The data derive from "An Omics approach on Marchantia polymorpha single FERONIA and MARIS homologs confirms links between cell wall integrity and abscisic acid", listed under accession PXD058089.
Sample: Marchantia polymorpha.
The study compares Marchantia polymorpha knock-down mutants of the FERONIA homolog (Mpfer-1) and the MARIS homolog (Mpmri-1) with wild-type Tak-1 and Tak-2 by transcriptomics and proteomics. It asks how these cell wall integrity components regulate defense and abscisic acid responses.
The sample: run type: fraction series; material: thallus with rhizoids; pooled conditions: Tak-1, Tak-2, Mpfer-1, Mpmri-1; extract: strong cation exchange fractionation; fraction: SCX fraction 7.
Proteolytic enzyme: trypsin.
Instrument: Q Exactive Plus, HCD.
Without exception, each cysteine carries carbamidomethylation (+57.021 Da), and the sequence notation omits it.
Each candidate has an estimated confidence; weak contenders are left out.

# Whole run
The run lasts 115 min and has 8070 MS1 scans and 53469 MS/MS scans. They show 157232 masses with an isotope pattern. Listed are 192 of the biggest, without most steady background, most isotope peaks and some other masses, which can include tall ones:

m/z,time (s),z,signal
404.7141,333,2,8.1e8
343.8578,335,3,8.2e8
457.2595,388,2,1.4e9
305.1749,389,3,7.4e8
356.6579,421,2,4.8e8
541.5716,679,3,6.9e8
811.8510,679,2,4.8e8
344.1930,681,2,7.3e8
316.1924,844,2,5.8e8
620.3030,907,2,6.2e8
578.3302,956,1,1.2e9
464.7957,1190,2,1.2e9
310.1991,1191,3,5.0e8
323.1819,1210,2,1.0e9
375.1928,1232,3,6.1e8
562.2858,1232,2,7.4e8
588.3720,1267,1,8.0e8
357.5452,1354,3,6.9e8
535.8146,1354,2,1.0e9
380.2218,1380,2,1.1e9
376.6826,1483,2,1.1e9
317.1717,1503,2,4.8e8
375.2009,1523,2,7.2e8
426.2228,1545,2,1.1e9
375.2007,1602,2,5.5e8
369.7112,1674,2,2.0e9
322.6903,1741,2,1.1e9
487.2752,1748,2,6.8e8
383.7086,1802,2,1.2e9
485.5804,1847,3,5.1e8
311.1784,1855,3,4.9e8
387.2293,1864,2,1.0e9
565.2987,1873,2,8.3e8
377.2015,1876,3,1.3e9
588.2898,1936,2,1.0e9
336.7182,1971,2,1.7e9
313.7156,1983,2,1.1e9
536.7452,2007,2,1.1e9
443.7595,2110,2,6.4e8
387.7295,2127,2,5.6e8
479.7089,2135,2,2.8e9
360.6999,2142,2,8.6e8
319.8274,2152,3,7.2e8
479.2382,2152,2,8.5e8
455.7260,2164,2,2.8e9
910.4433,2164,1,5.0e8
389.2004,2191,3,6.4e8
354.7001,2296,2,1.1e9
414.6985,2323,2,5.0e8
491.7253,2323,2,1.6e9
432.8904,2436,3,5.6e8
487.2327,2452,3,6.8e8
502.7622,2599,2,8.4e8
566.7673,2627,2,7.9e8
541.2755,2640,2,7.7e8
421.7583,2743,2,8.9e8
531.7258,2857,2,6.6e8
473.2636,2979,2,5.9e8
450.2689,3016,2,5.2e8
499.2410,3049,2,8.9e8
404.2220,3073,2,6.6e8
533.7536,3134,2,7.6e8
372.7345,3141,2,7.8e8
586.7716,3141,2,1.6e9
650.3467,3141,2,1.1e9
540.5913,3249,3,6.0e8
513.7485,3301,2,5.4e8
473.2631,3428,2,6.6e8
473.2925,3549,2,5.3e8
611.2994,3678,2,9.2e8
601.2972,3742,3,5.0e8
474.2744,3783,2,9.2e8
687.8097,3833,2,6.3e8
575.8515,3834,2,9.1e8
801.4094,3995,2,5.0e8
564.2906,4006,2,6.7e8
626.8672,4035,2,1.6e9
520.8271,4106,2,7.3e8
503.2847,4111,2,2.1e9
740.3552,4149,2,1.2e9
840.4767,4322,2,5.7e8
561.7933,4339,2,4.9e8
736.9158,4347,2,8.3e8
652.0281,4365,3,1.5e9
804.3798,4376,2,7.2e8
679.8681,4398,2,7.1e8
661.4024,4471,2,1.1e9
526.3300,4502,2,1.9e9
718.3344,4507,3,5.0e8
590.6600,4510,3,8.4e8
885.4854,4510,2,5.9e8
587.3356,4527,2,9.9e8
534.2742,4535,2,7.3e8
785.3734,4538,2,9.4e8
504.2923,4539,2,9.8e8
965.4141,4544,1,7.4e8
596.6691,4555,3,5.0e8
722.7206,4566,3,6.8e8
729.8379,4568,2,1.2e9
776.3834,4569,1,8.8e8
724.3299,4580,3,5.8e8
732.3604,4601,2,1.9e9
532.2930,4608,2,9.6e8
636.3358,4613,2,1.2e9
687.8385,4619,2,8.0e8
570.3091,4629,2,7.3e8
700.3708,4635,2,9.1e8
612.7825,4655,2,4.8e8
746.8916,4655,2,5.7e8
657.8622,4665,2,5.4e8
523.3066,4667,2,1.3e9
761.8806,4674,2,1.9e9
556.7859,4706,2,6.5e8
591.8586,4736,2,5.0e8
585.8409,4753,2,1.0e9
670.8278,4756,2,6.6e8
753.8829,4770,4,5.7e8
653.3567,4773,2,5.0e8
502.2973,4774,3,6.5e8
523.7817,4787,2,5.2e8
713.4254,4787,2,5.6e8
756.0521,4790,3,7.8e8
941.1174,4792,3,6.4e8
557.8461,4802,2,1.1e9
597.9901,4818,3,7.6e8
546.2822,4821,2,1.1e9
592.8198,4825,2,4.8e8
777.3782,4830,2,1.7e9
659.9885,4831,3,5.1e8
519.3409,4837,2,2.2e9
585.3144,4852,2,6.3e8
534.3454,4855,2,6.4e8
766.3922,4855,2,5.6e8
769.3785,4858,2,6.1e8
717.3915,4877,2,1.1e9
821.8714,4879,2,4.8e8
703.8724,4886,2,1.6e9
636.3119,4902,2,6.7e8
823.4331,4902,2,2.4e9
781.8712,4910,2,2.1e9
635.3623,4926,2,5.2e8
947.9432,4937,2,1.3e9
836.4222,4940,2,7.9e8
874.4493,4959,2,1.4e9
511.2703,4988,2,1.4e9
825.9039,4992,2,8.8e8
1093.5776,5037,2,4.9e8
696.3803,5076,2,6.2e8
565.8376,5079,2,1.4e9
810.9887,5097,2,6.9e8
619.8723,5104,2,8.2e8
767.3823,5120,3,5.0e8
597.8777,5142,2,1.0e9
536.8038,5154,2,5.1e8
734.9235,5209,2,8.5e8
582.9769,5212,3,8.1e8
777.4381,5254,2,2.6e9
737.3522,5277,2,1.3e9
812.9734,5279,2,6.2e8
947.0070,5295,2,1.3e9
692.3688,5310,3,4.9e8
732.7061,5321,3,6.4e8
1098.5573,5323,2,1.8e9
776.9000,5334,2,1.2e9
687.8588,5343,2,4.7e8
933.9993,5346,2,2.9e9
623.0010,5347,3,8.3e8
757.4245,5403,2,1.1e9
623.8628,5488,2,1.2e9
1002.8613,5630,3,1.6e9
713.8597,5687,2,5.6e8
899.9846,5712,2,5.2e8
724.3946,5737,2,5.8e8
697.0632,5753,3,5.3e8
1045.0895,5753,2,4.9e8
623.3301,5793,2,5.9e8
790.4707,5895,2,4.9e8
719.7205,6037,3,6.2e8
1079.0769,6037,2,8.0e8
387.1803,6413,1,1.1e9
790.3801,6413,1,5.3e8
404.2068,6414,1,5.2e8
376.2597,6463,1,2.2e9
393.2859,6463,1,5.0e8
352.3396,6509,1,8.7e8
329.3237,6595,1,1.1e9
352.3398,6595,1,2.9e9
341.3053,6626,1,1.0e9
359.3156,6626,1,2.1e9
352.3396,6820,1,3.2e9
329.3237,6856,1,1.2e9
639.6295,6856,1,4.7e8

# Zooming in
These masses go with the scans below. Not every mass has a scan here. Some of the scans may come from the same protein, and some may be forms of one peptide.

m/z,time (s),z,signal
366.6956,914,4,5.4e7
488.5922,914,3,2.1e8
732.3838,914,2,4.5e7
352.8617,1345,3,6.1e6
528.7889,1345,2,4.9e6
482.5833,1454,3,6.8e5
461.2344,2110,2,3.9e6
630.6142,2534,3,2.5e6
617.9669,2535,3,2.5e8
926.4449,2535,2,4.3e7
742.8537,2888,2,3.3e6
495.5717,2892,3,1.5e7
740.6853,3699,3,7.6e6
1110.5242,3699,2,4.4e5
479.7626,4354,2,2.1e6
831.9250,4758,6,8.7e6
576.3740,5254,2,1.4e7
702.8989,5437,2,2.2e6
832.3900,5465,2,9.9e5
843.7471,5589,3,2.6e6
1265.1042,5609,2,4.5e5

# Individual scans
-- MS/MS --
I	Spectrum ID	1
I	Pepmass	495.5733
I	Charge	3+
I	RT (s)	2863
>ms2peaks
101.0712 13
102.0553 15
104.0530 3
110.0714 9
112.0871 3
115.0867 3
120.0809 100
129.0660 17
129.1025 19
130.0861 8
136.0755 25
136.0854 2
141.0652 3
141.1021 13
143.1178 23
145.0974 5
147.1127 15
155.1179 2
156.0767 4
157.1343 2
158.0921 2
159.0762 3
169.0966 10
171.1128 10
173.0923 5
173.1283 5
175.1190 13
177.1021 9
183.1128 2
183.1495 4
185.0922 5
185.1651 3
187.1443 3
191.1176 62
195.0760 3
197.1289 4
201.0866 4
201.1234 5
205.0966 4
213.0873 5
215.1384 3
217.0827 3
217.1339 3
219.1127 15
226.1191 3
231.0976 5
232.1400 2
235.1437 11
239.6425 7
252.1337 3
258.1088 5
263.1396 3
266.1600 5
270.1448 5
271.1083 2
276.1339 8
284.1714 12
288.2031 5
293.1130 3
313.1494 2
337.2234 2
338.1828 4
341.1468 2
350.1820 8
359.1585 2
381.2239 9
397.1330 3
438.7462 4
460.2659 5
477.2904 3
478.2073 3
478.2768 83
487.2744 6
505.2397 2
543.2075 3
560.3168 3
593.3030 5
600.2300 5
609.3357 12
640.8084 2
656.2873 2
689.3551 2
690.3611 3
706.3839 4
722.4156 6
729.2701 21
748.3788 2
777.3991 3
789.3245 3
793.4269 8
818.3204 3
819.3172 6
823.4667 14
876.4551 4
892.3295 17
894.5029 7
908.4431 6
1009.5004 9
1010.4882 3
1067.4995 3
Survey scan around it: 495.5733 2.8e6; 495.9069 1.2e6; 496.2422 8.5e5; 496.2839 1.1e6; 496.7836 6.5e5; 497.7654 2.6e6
Peak labels: y1+ +K (147.1127) | y2+ +H (284.1714) | y3+ +P (381.2239) | y3++ (191.1176) | y4+ +P (478.2768) | y4++ (239.6425) | y5+ +D (593.3030) | y6+ +L (706.3839) | y7+ +S (793.4269) | y8+ +D (908.4431) | y9+ +T (1009.5004) | b2+ +AF (219.1127) | b3+ +G (276.1339) | y1-H2O+ (129.1025) | y1-NH3+ (130.0861) | y2-H2O+ (266.1600) | y4-H2O+ (460.2659) | y6-NH3+ (689.3551) | internal GA-CO (101.0712) | internal GA (129.0660) | internal AE-CO (173.0923) | internal SL-CO (173.1283) | internal FG-CO (177.1021) | internal SL-H2O (183.1128) | internal DP-CO (185.0922) | internal AE (201.0866) | internal SL (201.1234) | internal FG (205.0966) | internal DP (213.0873) | internal TD (217.0827) | internal ET (231.0976) | internal GAE (258.1088) | internal GAET (359.1585) | E immonium (102.0553) | H immonium (110.0714) | F immonium (120.0809)
Interpretation: AFGAETDSLDPPHK
Reliability: very high, 99%

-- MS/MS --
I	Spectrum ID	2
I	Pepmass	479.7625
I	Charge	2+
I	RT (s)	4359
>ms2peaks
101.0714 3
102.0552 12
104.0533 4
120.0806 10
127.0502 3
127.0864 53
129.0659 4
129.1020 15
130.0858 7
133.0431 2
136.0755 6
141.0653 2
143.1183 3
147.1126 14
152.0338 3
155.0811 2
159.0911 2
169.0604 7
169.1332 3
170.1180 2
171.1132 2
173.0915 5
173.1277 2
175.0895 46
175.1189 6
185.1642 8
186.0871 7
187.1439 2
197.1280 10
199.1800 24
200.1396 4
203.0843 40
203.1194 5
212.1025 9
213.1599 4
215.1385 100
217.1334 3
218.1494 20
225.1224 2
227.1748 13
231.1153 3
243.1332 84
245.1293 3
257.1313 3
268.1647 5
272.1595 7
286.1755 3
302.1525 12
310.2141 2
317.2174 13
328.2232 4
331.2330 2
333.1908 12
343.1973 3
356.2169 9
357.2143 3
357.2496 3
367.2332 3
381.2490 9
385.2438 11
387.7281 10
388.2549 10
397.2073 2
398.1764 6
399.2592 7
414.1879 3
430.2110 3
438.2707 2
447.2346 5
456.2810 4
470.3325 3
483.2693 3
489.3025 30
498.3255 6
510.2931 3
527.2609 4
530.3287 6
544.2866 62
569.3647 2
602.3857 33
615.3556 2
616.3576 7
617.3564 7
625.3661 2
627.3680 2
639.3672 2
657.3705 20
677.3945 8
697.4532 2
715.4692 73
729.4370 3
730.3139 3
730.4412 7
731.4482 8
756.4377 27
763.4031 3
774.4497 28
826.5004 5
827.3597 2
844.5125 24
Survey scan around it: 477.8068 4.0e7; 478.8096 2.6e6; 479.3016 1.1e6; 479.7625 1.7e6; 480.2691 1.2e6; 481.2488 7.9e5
Peak labels: y1+ +K (147.1126) | y2+ +W (333.1908) | y3+ +N (447.2346) | y4+ +P (544.2866) | y5+ +L (657.3705) | y6+ +V (756.4377) | b2+ +AM (203.0843) | b3+ +V (302.1525) | y1-H2O+ (129.1020) | y1-NH3+ (130.0858) | y3-NH3+ (430.2110) | y4-NH3+ (527.2609) | a2+ (175.0895) | internal VLP (310.2141) | M immonium (104.0533) | W immonium (159.0911)
Interpretation: AMVLPNWK
Reliability: very high, 99%
Likely co-fragmented peptide: LELLTAVAK (2+, m/z 479.30): y2+ (218.1494) | b2+ (243.1332) | y3+ (317.2174) | b3+ (356.2169) | y4+ (388.2549) | y5+ (489.3025) | y6+ (602.3857) | y7+ (715.4692) | y8+ (844.5125)

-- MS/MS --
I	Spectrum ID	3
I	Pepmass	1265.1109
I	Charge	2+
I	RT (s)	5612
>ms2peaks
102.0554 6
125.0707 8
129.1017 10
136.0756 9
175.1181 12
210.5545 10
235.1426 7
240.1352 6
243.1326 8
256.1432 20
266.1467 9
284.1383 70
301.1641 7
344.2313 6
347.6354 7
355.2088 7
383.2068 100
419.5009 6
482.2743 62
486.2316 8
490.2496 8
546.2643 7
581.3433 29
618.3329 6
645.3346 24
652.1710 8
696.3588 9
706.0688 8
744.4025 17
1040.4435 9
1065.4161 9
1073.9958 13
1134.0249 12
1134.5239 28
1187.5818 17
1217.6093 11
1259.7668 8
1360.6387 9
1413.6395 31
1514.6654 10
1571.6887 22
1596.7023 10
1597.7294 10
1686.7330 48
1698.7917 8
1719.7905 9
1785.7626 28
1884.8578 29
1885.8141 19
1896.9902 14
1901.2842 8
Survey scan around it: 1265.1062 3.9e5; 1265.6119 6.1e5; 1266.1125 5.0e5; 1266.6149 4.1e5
Peak labels: y4+ (490.2496) | y8+ (1040.4435) | y11+ +PLY (1413.6395) | y12+ +T (1514.6654) | y13+ +G (1571.6887) | y14+ +N[Deamidated] (1686.7330) | y15+ +V (1785.7626) | y16+ +V (1884.8578) | y19++ +PWV (1134.0249) | b4+ (546.2643) | b5+ +V (645.3346) | b6+ +V (744.4025) | y1-H2O+ (129.1017) | a2+ (235.1426) | internal VPW (383.2068) | internal VPWV (482.2743) | internal PWVVV (581.3433) | E immonium (102.0554) | Y immonium (136.0756) | y19++ 13C (1134.5239)
Interpretation: YVPWVVVN[Deamidated]GTPLYEEYEDVEK
Reliability: very high, 99%

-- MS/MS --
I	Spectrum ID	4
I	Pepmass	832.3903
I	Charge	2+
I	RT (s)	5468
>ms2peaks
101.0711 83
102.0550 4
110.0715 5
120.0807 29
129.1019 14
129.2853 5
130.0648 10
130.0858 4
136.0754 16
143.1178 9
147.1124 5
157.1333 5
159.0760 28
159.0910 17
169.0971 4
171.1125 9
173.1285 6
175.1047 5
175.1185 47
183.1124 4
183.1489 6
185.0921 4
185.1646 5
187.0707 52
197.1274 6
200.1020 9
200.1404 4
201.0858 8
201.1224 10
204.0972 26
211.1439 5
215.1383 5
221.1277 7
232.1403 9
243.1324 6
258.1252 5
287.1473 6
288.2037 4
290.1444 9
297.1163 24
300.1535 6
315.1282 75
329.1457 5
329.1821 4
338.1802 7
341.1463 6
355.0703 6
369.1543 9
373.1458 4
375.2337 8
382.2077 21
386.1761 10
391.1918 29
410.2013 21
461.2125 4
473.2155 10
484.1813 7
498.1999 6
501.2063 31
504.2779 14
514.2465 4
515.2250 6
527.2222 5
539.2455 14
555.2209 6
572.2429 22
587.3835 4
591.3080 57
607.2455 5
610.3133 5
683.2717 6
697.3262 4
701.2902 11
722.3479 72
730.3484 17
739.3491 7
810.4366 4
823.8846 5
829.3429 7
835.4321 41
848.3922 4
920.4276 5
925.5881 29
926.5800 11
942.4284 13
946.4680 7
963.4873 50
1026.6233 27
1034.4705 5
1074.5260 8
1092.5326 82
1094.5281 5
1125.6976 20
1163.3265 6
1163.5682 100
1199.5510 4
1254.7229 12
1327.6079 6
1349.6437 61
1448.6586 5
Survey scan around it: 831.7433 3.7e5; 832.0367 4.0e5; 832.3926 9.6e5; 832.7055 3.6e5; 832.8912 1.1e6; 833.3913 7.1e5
Peak labels: y1+ +R (175.1185) | y2+ +D (290.1444) | y3+ +T (391.1918) | y4+ +L (504.2779) | y5+ +S (591.3080) | y6+ +M (722.3479) | y7+ +I (835.4321) | y8+ +Q (963.4873) | y9+ +E (1092.5326) | y10+ +A (1163.5682) | y11+ +W (1349.6437) | y12++ +Q (739.3491) | b2+ +DA (187.0707) | b3+ +Q (315.1282) | b4+ +W (501.2063) | b5+ +A (572.2429) | b6+ +E (701.2902) | b7+ +Q (829.3429) | b8+ +I (942.4284) | y8-NH3+ (946.4680) | y9-H2O+ (1074.5260) | y12-H2O++ (730.3484) | b3-H2O+ (297.1163) | b4-NH3+ (484.1813) | b5-NH3+ (555.2209) | b6-H2O+ (683.2717) | a2+ (159.0760) | a4+ (473.2155) | internal SL-CO (173.1285) | internal SL-H2O (183.1124) | internal LT-H2O (197.1274) | internal AQ (200.1020) | internal AE (201.0858) | internal SL (201.1224) | internal LT (215.1383) | internal WA (258.1252) | internal AEQ (329.1457) | internal QWAE (515.2250) | Q immonium (101.0711) | E immonium (102.0550) | W immonium (159.0910)
Interpretation: DAQWAEQIMSLTDR
Reliability: very high, 99%

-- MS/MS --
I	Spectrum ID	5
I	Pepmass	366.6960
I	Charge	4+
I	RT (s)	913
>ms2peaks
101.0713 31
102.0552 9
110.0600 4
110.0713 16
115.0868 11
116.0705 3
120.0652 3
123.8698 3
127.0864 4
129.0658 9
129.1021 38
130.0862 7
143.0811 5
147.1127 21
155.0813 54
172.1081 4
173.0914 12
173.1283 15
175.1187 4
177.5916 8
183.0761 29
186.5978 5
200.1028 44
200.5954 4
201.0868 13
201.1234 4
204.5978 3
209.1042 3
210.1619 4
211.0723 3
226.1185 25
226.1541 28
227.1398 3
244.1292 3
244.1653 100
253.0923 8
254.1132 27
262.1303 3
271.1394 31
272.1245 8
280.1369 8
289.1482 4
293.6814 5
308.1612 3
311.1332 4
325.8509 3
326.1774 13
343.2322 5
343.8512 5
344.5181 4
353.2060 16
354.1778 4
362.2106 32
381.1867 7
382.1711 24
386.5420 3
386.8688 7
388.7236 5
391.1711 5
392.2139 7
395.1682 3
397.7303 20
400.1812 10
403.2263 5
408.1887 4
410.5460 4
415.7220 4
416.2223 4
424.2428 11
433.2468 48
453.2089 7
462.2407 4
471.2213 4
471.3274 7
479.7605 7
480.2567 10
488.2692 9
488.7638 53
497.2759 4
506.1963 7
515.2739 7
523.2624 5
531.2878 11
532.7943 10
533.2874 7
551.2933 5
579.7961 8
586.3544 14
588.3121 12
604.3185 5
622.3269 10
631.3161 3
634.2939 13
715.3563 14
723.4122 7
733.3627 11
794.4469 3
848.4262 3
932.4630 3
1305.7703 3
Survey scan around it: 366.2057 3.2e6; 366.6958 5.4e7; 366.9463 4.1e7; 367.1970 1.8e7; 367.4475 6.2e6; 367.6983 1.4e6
Peak labels: y1+ +K (147.1127) | y2+ +P (244.1653) | y3+ +V (343.2322) | y4+ +K (471.3274) | y5+ +D (586.3544) | y5++ (293.6814) | y6+ +H (723.4122) | y6++ (362.2106) | y7+ +A (794.4469) | y7++ (397.7303) | y8++ +A (433.2468) | y9++ +Q (497.2759) | y10++ +A (532.7943) | b2+ +EA (201.0868) | b3+ +A (272.1245) | b4+ +Q (400.1812) | b5+ +A (471.2213) | y1-H2O+ (129.1021) | y1-NH3+ (130.0862) | y2-H2O+ (226.1541) | y2-NH3+ (227.1398) | y6-H2O++ (353.2060) | y7-H2O++ (388.7236) | y8-H2O++ (424.2428) | y9-H2O++ (488.2692) | y9-NH3++ (488.7638) | y11-NH3++ (588.3121) | b2-H2O+ (183.0761) | b3-H2O+ (254.1132) | b4-H2O+ (382.1711) | b5-H2O+ (453.2089) | a1+ (102.0552) | a2+ (173.0914) | a3+ (244.1292) | internal AA-CO (115.0868) | internal AA (143.0811) | internal AQ-CO (172.1081) | internal AQ (200.1028) | internal AH (209.1042) | internal HD (253.0923) | internal AAQ (271.1394) | internal HDK (381.1867) | internal AAHD (395.1682) | internal HDKV (480.2567) | Q immonium (101.0713) | H immonium (110.0713)
Interpretation: EAAQAQAAHDKVPK
Reliability: very high, 99%

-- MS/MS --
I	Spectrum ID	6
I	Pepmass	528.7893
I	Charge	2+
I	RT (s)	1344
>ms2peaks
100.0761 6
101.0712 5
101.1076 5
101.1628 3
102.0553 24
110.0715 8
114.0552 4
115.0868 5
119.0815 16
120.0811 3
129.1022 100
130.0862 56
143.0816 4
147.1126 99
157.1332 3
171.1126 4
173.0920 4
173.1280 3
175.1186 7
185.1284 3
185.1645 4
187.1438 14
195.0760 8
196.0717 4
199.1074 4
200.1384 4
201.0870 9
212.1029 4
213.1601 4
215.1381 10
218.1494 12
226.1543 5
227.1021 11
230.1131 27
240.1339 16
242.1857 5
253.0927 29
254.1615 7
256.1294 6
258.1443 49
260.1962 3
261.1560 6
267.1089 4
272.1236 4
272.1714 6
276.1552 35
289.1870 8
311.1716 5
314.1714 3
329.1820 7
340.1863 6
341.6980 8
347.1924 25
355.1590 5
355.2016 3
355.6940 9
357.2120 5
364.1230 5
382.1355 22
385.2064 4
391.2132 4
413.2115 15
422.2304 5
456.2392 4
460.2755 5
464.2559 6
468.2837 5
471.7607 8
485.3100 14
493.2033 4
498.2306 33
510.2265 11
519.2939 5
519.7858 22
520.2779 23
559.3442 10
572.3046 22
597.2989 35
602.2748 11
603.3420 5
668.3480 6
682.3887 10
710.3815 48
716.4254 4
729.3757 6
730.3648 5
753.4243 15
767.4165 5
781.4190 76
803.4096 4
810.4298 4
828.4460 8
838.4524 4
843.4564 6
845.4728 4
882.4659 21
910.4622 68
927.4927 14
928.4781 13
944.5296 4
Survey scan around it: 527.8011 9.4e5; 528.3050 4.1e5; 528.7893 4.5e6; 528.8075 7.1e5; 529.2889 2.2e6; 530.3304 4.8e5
Peak labels: y1+ +K (147.1126) | y2+ +E (276.1552) | y3+ +A (347.1924) | y4+ +L (460.2755) | y5+ +V (559.3442) | y7+ +ED (803.4096) | b2+ +PR (254.1615) | b4+ +ED (498.2306) | b5+ +V (597.2989) | b6+ +L (710.3815) | b6++ (355.6940) | b7+ +A (781.4190) | b7++ (391.2132) | b8+ +E (910.4622) | y1-H2O+ (129.1022) | y1-NH3+ (130.0862) | y2-H2O+ (258.1443) | y3-H2O+ (329.1820) | a6+ (682.3887) | a7+ (753.4243) | a8+ (882.4659) | precursor-H2O++ (519.7858) | precursor-NH3++ (520.2779) | internal LA-CO (157.1332) | internal AE-CO (173.0920) | internal LA (185.1284) | internal VL-CO (185.1645) | internal AE (201.0870) | internal VL (213.1601) | internal LAE (314.1714) | K immonium (101.1076) | E immonium (102.0553)
Interpretation: PREDVLAEK
Reliability: high, 85%
Could also be: anything else - very low, 15%

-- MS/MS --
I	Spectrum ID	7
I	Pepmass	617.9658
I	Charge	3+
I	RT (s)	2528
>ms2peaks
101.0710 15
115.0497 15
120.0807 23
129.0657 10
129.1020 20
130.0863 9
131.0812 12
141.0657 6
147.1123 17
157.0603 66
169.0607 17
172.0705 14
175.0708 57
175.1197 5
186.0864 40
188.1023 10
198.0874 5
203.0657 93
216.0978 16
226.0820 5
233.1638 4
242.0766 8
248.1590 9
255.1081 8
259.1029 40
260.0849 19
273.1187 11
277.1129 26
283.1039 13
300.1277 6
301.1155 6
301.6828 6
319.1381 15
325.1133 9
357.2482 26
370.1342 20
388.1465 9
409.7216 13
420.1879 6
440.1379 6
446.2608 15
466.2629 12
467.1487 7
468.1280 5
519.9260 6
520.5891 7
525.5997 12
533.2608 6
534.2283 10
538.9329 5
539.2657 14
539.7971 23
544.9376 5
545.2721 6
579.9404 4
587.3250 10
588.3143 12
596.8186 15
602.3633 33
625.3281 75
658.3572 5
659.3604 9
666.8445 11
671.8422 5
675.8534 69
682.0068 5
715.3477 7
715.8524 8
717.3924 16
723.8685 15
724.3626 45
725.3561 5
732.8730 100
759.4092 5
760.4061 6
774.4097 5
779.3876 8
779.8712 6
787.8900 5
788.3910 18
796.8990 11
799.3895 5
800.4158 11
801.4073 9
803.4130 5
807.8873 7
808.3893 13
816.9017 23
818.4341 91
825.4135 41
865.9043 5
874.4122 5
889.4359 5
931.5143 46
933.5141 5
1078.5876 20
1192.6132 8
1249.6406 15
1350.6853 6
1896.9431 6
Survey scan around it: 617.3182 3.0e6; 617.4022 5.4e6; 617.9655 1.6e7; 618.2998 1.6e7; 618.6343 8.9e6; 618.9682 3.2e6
Peak labels: y1+ +K (147.1123) | y2+ +T (248.1590) | y4+ +PT (446.2608) | y5+ +R (602.3633) | y5++ (301.6828) | y6+ +D (717.3924) | y7+ +T (818.4341) | y7++ (409.7216) | y8+ +I (931.5143) | y8++ (466.2629) | y9+ +F (1078.5876) | y9++ (539.7971) | y10+ +N (1192.6132) | y10++ (596.8186) | y11+ +G (1249.6406) | y11++ (625.3281) | y12+ +T (1350.6853) | y12++ (675.8534) | y13++ +N (732.8730) | y14++ +Q (796.8990) | y15++ +G (825.4135) | b2+ +SD (203.0657) | b3+ +G (260.0849) | b4+ +Q (388.1465) | y1-H2O+ (129.1020) | y1-NH3+ (130.0863) | y7-H2O+ (800.4158) | y7-NH3+ (801.4073) | y12-H2O++ (666.8445) | y13-H2O++ (723.8685) | y13-NH3++ (724.3626) | y14-H2O++ (787.8900) | y14-NH3++ (788.3910) | y15-NH3++ (816.9017) | y16-NH3++ (874.4122) | b3-H2O+ (242.0766) | b4-H2O+ (370.1342) | a2+ (175.0708) | internal GN (172.0705) | internal GQ (186.0864) | internal NT-CO (188.1023) | internal NT-H2O (198.0874) | internal NT (216.0978) | internal NTG-H2O (255.1081) | internal NTG (273.1187) | internal GQN (300.1277) | internal DGQ (301.1155) | internal GNF (319.1381) | internal TGNF (420.1879) | Q immonium (101.0710) | F immonium (120.0807)
Interpretation: SDGQNTGNFITDRPTTK
Reliability: very high, 99%

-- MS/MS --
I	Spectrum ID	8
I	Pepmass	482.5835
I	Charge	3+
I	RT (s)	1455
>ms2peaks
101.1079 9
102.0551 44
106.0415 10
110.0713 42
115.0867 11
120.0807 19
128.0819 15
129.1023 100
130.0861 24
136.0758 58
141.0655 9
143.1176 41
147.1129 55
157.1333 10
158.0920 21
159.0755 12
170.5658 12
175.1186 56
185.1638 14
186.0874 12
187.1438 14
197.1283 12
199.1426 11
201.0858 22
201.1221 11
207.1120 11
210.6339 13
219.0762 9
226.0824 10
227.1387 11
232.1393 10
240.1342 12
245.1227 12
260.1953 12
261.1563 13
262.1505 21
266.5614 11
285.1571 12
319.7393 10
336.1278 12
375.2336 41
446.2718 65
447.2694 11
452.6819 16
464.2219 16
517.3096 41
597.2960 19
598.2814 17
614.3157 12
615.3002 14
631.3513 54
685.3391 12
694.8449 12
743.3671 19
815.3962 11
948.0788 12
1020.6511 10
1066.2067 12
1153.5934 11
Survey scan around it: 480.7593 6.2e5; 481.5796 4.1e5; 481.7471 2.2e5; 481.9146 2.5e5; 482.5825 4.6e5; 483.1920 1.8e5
Peak labels: y1+ +R (175.1186) | y2+ +S (262.1505) | y3+ +L (375.2336) | y4+ +A (446.2718) | y5+ +A (517.3096) | y6+ +N (631.3513) | b8+ (815.3962) | y1-NH3+ (158.0920) | y2-NH3+ (245.1227) | y7-NH3+ (743.3671) | b2-NH3+ (240.1342) | b2-H2O++ (120.0807) | b6-H2O+ (597.2960) | b6-NH3+ (598.2814) | K immonium (101.1079) | E immonium (102.0551)
Interpretation: QKESAAAENAALSR
Reliability: very high, 99%

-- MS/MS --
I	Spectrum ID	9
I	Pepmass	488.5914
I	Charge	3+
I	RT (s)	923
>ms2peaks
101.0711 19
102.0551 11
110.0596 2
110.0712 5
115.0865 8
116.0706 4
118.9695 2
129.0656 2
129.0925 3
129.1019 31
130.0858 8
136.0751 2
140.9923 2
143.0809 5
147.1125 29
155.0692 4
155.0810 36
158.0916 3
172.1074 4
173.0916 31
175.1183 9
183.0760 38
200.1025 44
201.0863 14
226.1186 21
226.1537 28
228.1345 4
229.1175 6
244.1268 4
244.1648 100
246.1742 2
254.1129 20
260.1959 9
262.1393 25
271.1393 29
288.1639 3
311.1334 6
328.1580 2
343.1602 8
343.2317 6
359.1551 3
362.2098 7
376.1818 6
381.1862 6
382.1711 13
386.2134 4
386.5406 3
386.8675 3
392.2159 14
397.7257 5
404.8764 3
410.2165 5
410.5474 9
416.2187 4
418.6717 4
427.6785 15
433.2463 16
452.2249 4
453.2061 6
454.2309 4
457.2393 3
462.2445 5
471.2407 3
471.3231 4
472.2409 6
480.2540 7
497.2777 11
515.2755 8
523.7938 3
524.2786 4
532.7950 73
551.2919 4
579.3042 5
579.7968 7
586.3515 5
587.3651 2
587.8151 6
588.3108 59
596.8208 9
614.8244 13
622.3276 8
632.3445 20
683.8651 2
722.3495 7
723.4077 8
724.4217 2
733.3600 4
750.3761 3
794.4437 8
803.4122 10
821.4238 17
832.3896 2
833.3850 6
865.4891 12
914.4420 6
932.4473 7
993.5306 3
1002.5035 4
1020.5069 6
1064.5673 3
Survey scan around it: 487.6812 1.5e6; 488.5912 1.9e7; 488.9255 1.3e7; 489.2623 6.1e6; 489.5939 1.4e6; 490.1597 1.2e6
Same neutral mass as scan 5, in a different charge state and at about the same time. The peaks in common include scan 5's y5+, y6+, y6++, y7+, y7++, y8++, y9++ and y10++.
Peak labels: y1+ +K (147.1125) | y2+ +P (244.1648) | y3+ +V (343.2317) | y4+ +K (471.3231) | y5+ +D (586.3515) | y6+ +H (723.4077) | y6++ (362.2098) | y7+ +A (794.4437) | y7++ (397.7257) | y8+ +A (865.4891) | y8++ (433.2463) | y9+ +Q (993.5306) | y9++ (497.2777) | y10+ +A (1064.5673) | y10++ (532.7950) | y11++ +Q (596.8208) | y12++ +A (632.3445) | b2+ +EA (201.0863) | y1-H2O+ (129.1019) | y1-NH3+ (130.0858) | y2-H2O+ (226.1537) | y10-H2O++ (523.7938) | y10-NH3++ (524.2786) | y11-H2O++ (587.8151) | y11-NH3++ (588.3108) | b2-H2O+ (183.0760) | b3-H2O+ (254.1129) | b4-H2O+ (382.1711) | b5-H2O+ (453.2061) | a1+ (102.0551) | a2+ (173.0916) | a3+ (244.1268) | internal AA-CO (115.0865) | internal AA (143.0809) | internal AQ-CO (172.1074) | internal AQ (200.1025) | internal AAQ (271.1393) | internal QAQ (328.1580) | internal HDK (381.1862) | internal AHDK (452.2249) | internal HDKV (480.2540) | Q immonium (101.0711) | H immonium (110.0712)
Interpretation: EAAQAQAAHDKVPK
Reliability: very high, 99%

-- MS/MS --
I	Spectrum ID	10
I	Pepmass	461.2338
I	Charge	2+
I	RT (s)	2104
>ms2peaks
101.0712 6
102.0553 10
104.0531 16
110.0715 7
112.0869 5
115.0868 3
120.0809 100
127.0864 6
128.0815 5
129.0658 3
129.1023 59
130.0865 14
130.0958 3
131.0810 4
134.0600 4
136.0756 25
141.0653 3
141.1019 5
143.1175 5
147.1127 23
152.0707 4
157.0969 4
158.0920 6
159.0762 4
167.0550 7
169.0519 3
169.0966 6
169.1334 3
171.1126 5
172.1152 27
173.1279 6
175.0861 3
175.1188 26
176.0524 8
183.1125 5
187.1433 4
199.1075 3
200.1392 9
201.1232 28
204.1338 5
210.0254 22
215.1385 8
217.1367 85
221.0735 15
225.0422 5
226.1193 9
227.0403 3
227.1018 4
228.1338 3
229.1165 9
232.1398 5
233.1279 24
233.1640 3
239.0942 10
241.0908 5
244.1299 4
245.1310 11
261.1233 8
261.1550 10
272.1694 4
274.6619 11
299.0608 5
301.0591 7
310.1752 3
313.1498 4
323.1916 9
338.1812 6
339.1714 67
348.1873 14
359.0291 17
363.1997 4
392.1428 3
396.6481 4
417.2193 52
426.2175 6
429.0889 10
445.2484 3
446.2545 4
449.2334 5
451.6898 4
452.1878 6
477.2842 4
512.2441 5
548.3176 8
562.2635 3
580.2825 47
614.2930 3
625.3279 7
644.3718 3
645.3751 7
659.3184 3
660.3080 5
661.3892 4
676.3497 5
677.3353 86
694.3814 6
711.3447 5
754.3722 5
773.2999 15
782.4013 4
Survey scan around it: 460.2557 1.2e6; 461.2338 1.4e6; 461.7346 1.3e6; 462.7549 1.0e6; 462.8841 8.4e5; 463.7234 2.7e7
Peak labels: y1+ +R (175.1188) | y4+ +GNA (417.2193) | y5+ +Y (580.2825) | y6+ +P (677.3353) | y6++ (339.1714) | b2+ +MI (245.1310) | b5+ +PYG (562.2635) | y1-NH3+ (158.0920) | y6-NH3+ (660.3080) | a2+ (217.1367) | M immonium (104.0531) | R-NH3 immonium (112.0869) | Y immonium (136.0756)
Interpretation: MIPYGNAR
Reliability: very high, 98%

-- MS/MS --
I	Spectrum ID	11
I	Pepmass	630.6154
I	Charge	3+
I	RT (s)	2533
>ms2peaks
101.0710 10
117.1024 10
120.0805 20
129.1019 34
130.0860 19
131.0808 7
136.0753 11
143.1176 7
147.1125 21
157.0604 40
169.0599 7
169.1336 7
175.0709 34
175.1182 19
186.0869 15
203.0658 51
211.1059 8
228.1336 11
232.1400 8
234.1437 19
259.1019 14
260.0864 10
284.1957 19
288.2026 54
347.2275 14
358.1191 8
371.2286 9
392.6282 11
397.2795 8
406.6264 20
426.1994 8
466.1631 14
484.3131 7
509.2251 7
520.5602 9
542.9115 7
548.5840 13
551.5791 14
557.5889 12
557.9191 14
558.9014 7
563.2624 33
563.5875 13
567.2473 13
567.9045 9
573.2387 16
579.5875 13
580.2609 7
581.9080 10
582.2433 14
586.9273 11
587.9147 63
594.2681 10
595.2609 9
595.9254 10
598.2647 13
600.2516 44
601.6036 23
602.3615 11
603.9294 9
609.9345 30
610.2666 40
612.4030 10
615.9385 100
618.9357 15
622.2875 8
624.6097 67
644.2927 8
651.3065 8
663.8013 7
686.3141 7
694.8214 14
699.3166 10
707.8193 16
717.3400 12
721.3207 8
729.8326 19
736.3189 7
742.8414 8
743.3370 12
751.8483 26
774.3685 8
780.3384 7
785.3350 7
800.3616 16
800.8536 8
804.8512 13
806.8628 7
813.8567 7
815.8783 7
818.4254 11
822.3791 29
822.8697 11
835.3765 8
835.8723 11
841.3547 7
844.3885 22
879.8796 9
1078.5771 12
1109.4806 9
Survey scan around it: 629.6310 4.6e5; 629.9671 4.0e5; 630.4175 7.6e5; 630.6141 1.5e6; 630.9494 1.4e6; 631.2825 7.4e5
Peak labels: none made
Interpretation: none found

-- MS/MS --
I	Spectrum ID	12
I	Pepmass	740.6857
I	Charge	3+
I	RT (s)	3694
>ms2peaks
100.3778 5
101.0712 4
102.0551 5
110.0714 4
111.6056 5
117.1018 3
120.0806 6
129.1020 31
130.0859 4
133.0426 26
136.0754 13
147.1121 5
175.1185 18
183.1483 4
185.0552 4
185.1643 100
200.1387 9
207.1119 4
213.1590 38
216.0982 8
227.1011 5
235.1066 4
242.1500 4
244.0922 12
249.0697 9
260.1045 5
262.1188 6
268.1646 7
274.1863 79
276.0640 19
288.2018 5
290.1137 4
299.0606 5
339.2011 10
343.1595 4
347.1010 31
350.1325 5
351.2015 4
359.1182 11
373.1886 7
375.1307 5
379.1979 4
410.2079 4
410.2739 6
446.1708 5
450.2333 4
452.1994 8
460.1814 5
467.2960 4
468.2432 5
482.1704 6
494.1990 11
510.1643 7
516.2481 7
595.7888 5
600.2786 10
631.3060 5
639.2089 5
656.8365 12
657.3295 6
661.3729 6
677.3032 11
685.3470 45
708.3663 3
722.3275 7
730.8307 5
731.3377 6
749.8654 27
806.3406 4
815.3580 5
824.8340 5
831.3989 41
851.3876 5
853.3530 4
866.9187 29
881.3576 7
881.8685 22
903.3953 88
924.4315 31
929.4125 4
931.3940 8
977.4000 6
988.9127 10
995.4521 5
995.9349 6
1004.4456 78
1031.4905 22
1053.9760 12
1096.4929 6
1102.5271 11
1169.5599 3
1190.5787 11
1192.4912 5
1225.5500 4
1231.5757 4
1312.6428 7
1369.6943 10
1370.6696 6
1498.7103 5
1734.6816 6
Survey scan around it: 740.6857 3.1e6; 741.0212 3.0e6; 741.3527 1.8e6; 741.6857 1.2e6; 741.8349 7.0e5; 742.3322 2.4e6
Peak labels: y1+ +R (175.1185) | y2+ +V (274.1863) | y6+ (677.3032) | y7+ +E (806.3406) | y8+ +P (903.3953) | y8++ (452.1994) | y9+ +K (1031.4905) | y9++ (516.2481) | y10+ +A (1102.5271) | y12++ +PL (656.8365) | y13+ +G (1369.6943) | y13++ (685.3470) | y14++ +E (749.8654) | y15++ +Y (831.3989) | y16++ +A (866.9187) | y17++ +D (924.4315) | y18++ +C (1004.4456) | y19++ +V (1053.9760) | b2+ +IV (213.1590) | b3+ +C (373.1886) | y18-NH3++ (995.9349) | a2+ (185.1643) | internal AK (200.1387) | internal AY-CO (207.1119) | internal PE (227.1011) | internal AY (235.1066) | internal VC (260.1045) | internal GPL (268.1646) | internal CD (276.0640) | internal GPLA (339.2011) | internal CDA (347.1010) | internal DAY (350.1325) | internal VCD (375.1307) | internal PLAK (410.2739) | internal VCDA (446.1708) | internal CDAY (510.1643) | E immonium (102.0551) | C(cam) immonium (133.0426) | Y immonium (136.0754)
Interpretation: IVCDAYEGPLAKPEACGDVR
Reliability: very high, 99%

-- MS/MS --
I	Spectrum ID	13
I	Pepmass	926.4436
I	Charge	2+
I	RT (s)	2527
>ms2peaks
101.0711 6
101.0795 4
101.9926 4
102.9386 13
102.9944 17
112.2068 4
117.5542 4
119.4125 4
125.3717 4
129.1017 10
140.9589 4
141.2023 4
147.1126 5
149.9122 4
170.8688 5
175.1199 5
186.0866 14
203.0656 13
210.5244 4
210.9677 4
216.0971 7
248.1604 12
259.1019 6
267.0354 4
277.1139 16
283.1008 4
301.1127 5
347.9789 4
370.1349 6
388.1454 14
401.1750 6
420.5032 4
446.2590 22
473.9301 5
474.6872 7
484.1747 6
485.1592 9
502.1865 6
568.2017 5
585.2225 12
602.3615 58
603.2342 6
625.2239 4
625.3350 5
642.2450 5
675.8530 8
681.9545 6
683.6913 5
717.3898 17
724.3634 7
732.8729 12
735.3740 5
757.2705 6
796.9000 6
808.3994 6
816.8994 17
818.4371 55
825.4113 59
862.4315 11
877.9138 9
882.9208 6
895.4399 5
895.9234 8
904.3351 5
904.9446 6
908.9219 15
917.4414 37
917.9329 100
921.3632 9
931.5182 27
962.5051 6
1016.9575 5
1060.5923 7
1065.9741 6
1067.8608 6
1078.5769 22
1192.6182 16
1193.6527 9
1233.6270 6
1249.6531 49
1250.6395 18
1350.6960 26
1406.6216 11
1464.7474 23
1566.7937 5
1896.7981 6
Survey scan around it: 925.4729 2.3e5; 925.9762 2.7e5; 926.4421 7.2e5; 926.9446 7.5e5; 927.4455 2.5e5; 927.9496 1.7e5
Same neutral mass as scan 7, in a different charge state and at about the same time. Shared peaks include that scan's y10+, y11+, y11++, y12+, y12++, y13++, y14++ and y15++.
Peak labels: y1+ +K (147.1126) | y2+ +T (248.1604) | y4+ +PT (446.2590) | y5+ +R (602.3615) | y6+ +D (717.3898) | y7+ +T (818.4371) | y8+ +I (931.5182) | y9+ +F (1078.5769) | y10+ +N (1192.6182) | y11+ +G (1249.6531) | y11++ (625.3350) | y12+ +T (1350.6960) | y12++ (675.8530) | y13+ +N (1464.7474) | y13++ (732.8729) | y14++ +Q (796.9000) | y15++ +G (825.4113) | y16++ +D (882.9208) | b2+ +SD (203.0656) | b4+ +GQ (388.1454) | b5+ +N (502.1865) | b6+ +T (603.2342) | b9+ +GNF (921.3632) | b13+ (1406.6216) | y1-H2O+ (129.1017) | y13-NH3++ (724.3634) | y15-NH3++ (816.8994) | b4-H2O+ (370.1349) | b5-H2O+ (484.1747) | b5-NH3+ (485.1592) | b6-H2O+ (585.2225) | b7-H2O+ (642.2450) | b8-NH3+ (757.2705) | b9-NH3+ (904.3351) | precursor-H2O++ (917.4414) | precursor-NH3++ (917.9329) | internal GQ (186.0866) | internal NT (216.0971) | internal DGQ (301.1127) | internal GQNT (401.1750) | Q immonium (101.0711)
Interpretation: SDGQNTGNFITDRPTTK
Reliability: very high, 99%

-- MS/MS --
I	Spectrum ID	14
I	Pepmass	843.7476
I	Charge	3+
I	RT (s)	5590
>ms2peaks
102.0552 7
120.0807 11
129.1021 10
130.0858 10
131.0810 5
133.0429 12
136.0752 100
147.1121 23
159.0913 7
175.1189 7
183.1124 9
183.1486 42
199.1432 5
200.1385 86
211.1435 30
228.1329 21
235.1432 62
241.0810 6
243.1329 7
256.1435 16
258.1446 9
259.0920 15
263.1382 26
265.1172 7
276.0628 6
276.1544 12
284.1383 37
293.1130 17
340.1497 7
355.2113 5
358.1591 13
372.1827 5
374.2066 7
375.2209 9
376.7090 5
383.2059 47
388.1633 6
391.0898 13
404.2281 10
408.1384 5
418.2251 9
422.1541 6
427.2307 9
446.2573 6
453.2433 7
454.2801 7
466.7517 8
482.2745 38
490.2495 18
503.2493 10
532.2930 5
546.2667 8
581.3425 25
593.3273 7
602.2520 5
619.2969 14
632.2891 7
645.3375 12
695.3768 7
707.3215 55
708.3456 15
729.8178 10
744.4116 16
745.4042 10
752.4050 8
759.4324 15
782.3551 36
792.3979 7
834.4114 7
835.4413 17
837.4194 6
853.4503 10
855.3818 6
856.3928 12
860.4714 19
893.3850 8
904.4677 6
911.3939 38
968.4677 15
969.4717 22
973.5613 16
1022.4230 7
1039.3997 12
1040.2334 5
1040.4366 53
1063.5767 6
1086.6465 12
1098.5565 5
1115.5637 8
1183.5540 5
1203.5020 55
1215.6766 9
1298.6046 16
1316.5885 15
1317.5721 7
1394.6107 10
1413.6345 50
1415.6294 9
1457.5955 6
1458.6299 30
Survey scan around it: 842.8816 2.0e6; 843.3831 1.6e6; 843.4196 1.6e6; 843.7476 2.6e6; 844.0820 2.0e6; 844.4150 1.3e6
Peak labels: y1+ +K (147.1121) | y2+ +E (276.1544) | y3+ +V (375.2209) | y4+ +D (490.2495) | y5+ +E (619.2969) | y6+ +Y (782.3551) | y7+ +E (911.3939) | y8+ +E (1040.4366) | y9+ +Y (1203.5020) | y9++ (602.2520) | y10+ +L (1316.5885) | y11+ +P (1413.6345) | y11++ (707.3215) | b2+ +YV (263.1382) | b4+ +PW (546.2667) | b5+ +V (645.3375) | b6+ +V (744.4116) | y1-H2O+ (129.1021) | y1-NH3+ (130.0858) | y2-H2O+ (258.1446) | y7-H2O+ (893.3850) | y8-H2O+ (1022.4230) | b10-NH3+ (1098.5565) | a2+ (235.1432) | internal PL-CO (183.1486) | internal VV (199.1432) | internal PL (211.1435) | internal EE-H2O (241.0810) | internal PW-CO (256.1435) | internal EE (259.0920) | internal YE-CO (265.1172) | internal PW (284.1383) | internal YE (293.1130) | internal PLY (374.2066) | internal VPW (383.2059) | internal YED (408.1384) | internal YEE (422.1541) | internal VPWV (482.2745) | internal PLYE (503.2493) | internal PWVVV (581.3425) | internal PLYEE (632.2891) | E immonium (102.0552) | Y immonium (136.0752) | W immonium (159.0913)
Interpretation: YVPWVVVNGTPLYEEYEDVEK via the M+1 peak
Reliability: high, 90%
Could also be: YVPWVVVN[Deamidated]GTPLYEEYEDVEK - very low, 10%
The 1 Da shift has two readings: isotope or deamidation.

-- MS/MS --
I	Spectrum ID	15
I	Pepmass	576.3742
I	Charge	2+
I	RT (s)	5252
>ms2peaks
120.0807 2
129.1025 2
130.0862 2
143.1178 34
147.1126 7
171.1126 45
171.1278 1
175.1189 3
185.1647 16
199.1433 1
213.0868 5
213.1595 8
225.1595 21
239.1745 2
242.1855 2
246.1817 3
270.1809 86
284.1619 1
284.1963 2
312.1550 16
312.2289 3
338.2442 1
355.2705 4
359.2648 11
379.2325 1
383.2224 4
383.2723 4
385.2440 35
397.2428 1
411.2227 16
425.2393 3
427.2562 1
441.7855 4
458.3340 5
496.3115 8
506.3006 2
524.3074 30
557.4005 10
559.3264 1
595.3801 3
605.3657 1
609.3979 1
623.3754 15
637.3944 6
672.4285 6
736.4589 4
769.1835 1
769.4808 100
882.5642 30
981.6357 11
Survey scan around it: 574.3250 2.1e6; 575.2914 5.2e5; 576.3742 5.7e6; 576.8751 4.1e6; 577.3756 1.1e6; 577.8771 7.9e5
Peak labels: y1+ +K (147.1126) | y2+ +V (246.1817) | y3+ +L (359.2648) | y4+ +V (458.3340) | y5+ +V (557.4005) | y6+ +D (672.4285) | y7+ +P (769.4808) | y7++ (385.2440) | y8+ +L (882.5642) | y8++ (441.7855) | y9+ +V (981.6357) | b2+ +GL (171.1126) | b3+ +V (270.1809) | y1-H2O+ (129.1025) | y1-NH3+ (130.0862) | a2+ (143.1178) | a3+ (242.1855) | internal LV-CO (185.1647) | internal VV (199.1433) | internal PD (213.0868) | internal LV (213.1595) | internal PDV (312.1550) | internal VVL (312.2289) | internal PDVV (411.2227) | internal VLPD (425.2393) | internal DVVL (427.2562) | internal PDVVL (524.3074) | internal PDVVLV (623.3754)
Interpretation: GLVLPDVVLVK
Reliability: very high, 99%

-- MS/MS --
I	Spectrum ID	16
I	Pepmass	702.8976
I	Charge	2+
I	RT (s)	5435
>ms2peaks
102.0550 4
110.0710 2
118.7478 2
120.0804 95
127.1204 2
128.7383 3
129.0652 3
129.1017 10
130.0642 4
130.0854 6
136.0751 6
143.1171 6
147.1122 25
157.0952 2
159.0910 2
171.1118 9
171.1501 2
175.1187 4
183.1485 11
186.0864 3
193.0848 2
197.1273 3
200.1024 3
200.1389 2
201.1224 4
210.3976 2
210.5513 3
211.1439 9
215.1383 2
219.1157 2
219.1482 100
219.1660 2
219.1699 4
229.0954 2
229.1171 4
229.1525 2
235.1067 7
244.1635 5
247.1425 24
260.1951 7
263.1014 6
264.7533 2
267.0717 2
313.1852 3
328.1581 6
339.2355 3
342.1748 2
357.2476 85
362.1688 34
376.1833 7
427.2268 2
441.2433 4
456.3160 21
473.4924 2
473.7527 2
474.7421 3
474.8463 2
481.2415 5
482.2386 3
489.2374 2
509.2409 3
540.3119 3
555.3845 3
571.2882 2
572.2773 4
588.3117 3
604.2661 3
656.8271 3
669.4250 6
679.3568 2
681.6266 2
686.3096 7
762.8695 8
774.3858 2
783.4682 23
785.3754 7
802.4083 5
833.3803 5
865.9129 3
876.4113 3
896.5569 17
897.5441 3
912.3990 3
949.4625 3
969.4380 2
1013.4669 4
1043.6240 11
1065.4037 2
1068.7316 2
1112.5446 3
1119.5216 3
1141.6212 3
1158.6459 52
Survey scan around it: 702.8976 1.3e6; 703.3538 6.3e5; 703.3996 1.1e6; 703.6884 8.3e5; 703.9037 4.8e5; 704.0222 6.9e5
Peak labels: y1+ +K (147.1122) | y2+ +I (260.1951) | y3+ +P (357.2476) | y4+ +V (456.3160) | y5+ +V (555.3845) | y6+ +N (669.4250) | y7+ +N (783.4682) | y8+ +L (896.5569) | y9+ +F (1043.6240) | y10+ +D (1158.6459) | b2+ +FV (247.1425) | b3+ +D (362.1688) | b4+ +F (509.2409) | y1-H2O+ (129.1017) | y1-NH3+ (130.0854) | y3-H2O+ (339.2355) | y10-NH3+ (1141.6212) | b7-NH3+ (833.3803) | a2+ (219.1482) | a4+ (481.2415) | internal PI-CO (183.1485) | internal VP (197.1273) | internal PI (211.1439) | internal DF-CO (235.1067) | internal DF (263.1014) | internal NVV (313.1852) | internal NNV (328.1581) | internal LNN (342.1748) | internal DFL (376.1833) | internal NNVV (427.2268) | internal LNNV (441.2433) | F immonium (120.0804)
Interpretation: FVDFLNNVVPIK
Reliability: very high, 99%

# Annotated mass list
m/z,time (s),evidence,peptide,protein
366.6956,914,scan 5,EAAQAQAAHDKVPK,Protein SPIRAL1-like 1 (A0AAF6B8Q2)
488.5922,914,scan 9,EAAQAQAAHDKVPK,Protein SPIRAL1-like 1 (A0AAF6B8Q2)
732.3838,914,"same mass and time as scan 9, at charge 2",EAAQAQAAHDKVPK,Protein SPIRAL1-like 1 (A0AAF6B8Q2)
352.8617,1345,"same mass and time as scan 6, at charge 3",PREDVLAEK,-
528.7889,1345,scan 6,PREDVLAEK,-
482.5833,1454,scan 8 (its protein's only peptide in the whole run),QKESAAAENAALSR,Phosphatidylinositol transfer protein N-terminal domain-containing protein (A0AAF6BMQ1) (rests on one peptide)
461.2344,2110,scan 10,MIPYGNAR,Gamma-interferon-inducible lysosomal thiol reductase (A0A176VQE1)
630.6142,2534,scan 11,unknown,-
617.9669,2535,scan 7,SDGQNTGNFITDRPTTK,Protein SPIRAL1-like 1 (A0AAF6B8Q2)
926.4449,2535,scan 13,SDGQNTGNFITDRPTTK,Protein SPIRAL1-like 1 (A0AAF6B8Q2)
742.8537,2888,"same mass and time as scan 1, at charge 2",AFGAETDSLDPPHK,Gamma-interferon-inducible lysosomal thiol reductase (A0A176VQE1)
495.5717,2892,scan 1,AFGAETDSLDPPHK,Gamma-interferon-inducible lysosomal thiol reductase (A0A176VQE1)
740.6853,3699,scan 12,IVCDAYEGPLAKPEACGDVR,Gamma-interferon-inducible lysosomal thiol reductase (A0A176VQE1)
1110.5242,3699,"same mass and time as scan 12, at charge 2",IVCDAYEGPLAKPEACGDVR,Gamma-interferon-inducible lysosomal thiol reductase (A0A176VQE1)
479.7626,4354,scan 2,AMVLPNWK,Gamma-interferon-inducible lysosomal thiol reductase (A0A176VQE1)
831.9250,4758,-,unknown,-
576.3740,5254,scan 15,GLVLPDVVLVK,60S ribosomal export protein NMD3 (A0AAF6C1H1)
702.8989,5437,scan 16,FVDFLNNVVPIK,60S ribosomal export protein NMD3 (A0AAF6C1H1)
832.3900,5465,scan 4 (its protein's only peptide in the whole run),DAQWAEQIMSLTDR,Exostosin GT47 domain-containing protein (A0A176WR60) (rests on one peptide)
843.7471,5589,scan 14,YVPWVVVNGTPLYEEYEDVEK via the M+1 peak,Gamma-interferon-inducible lysosomal thiol reductase (A0A176VQE1)
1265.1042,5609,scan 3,YVPWVVVN[Deamidated]GTPLYEEYEDVEK,Gamma-interferon-inducible lysosomal thiol reductase (A0A176VQE1)

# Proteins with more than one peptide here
- Scans 1, 2, 3, 10, 12 and 14: 5 peptides of Gamma-interferon-inducible lysosomal thiol reductase (AXG93_4139s1100, A0A176VQE1). These scans cover residues 68-75, 127-134 and 162-216 of its 247 residues.
- Scans 5, 7, 9 and 13: 2 peptides of Protein SPIRAL1-like 1 (Mp_4g11160, A0AAF6B8Q2). These scans cover residues 53-66 and 97-113 of its 137 residues.
- Scans 15 and 16: 2 peptides of 60S ribosomal export protein NMD3 (Mp_7g19550, A0AAF6C1H1). These scans cover residues 213-224 and 395-405 of its 519 residues.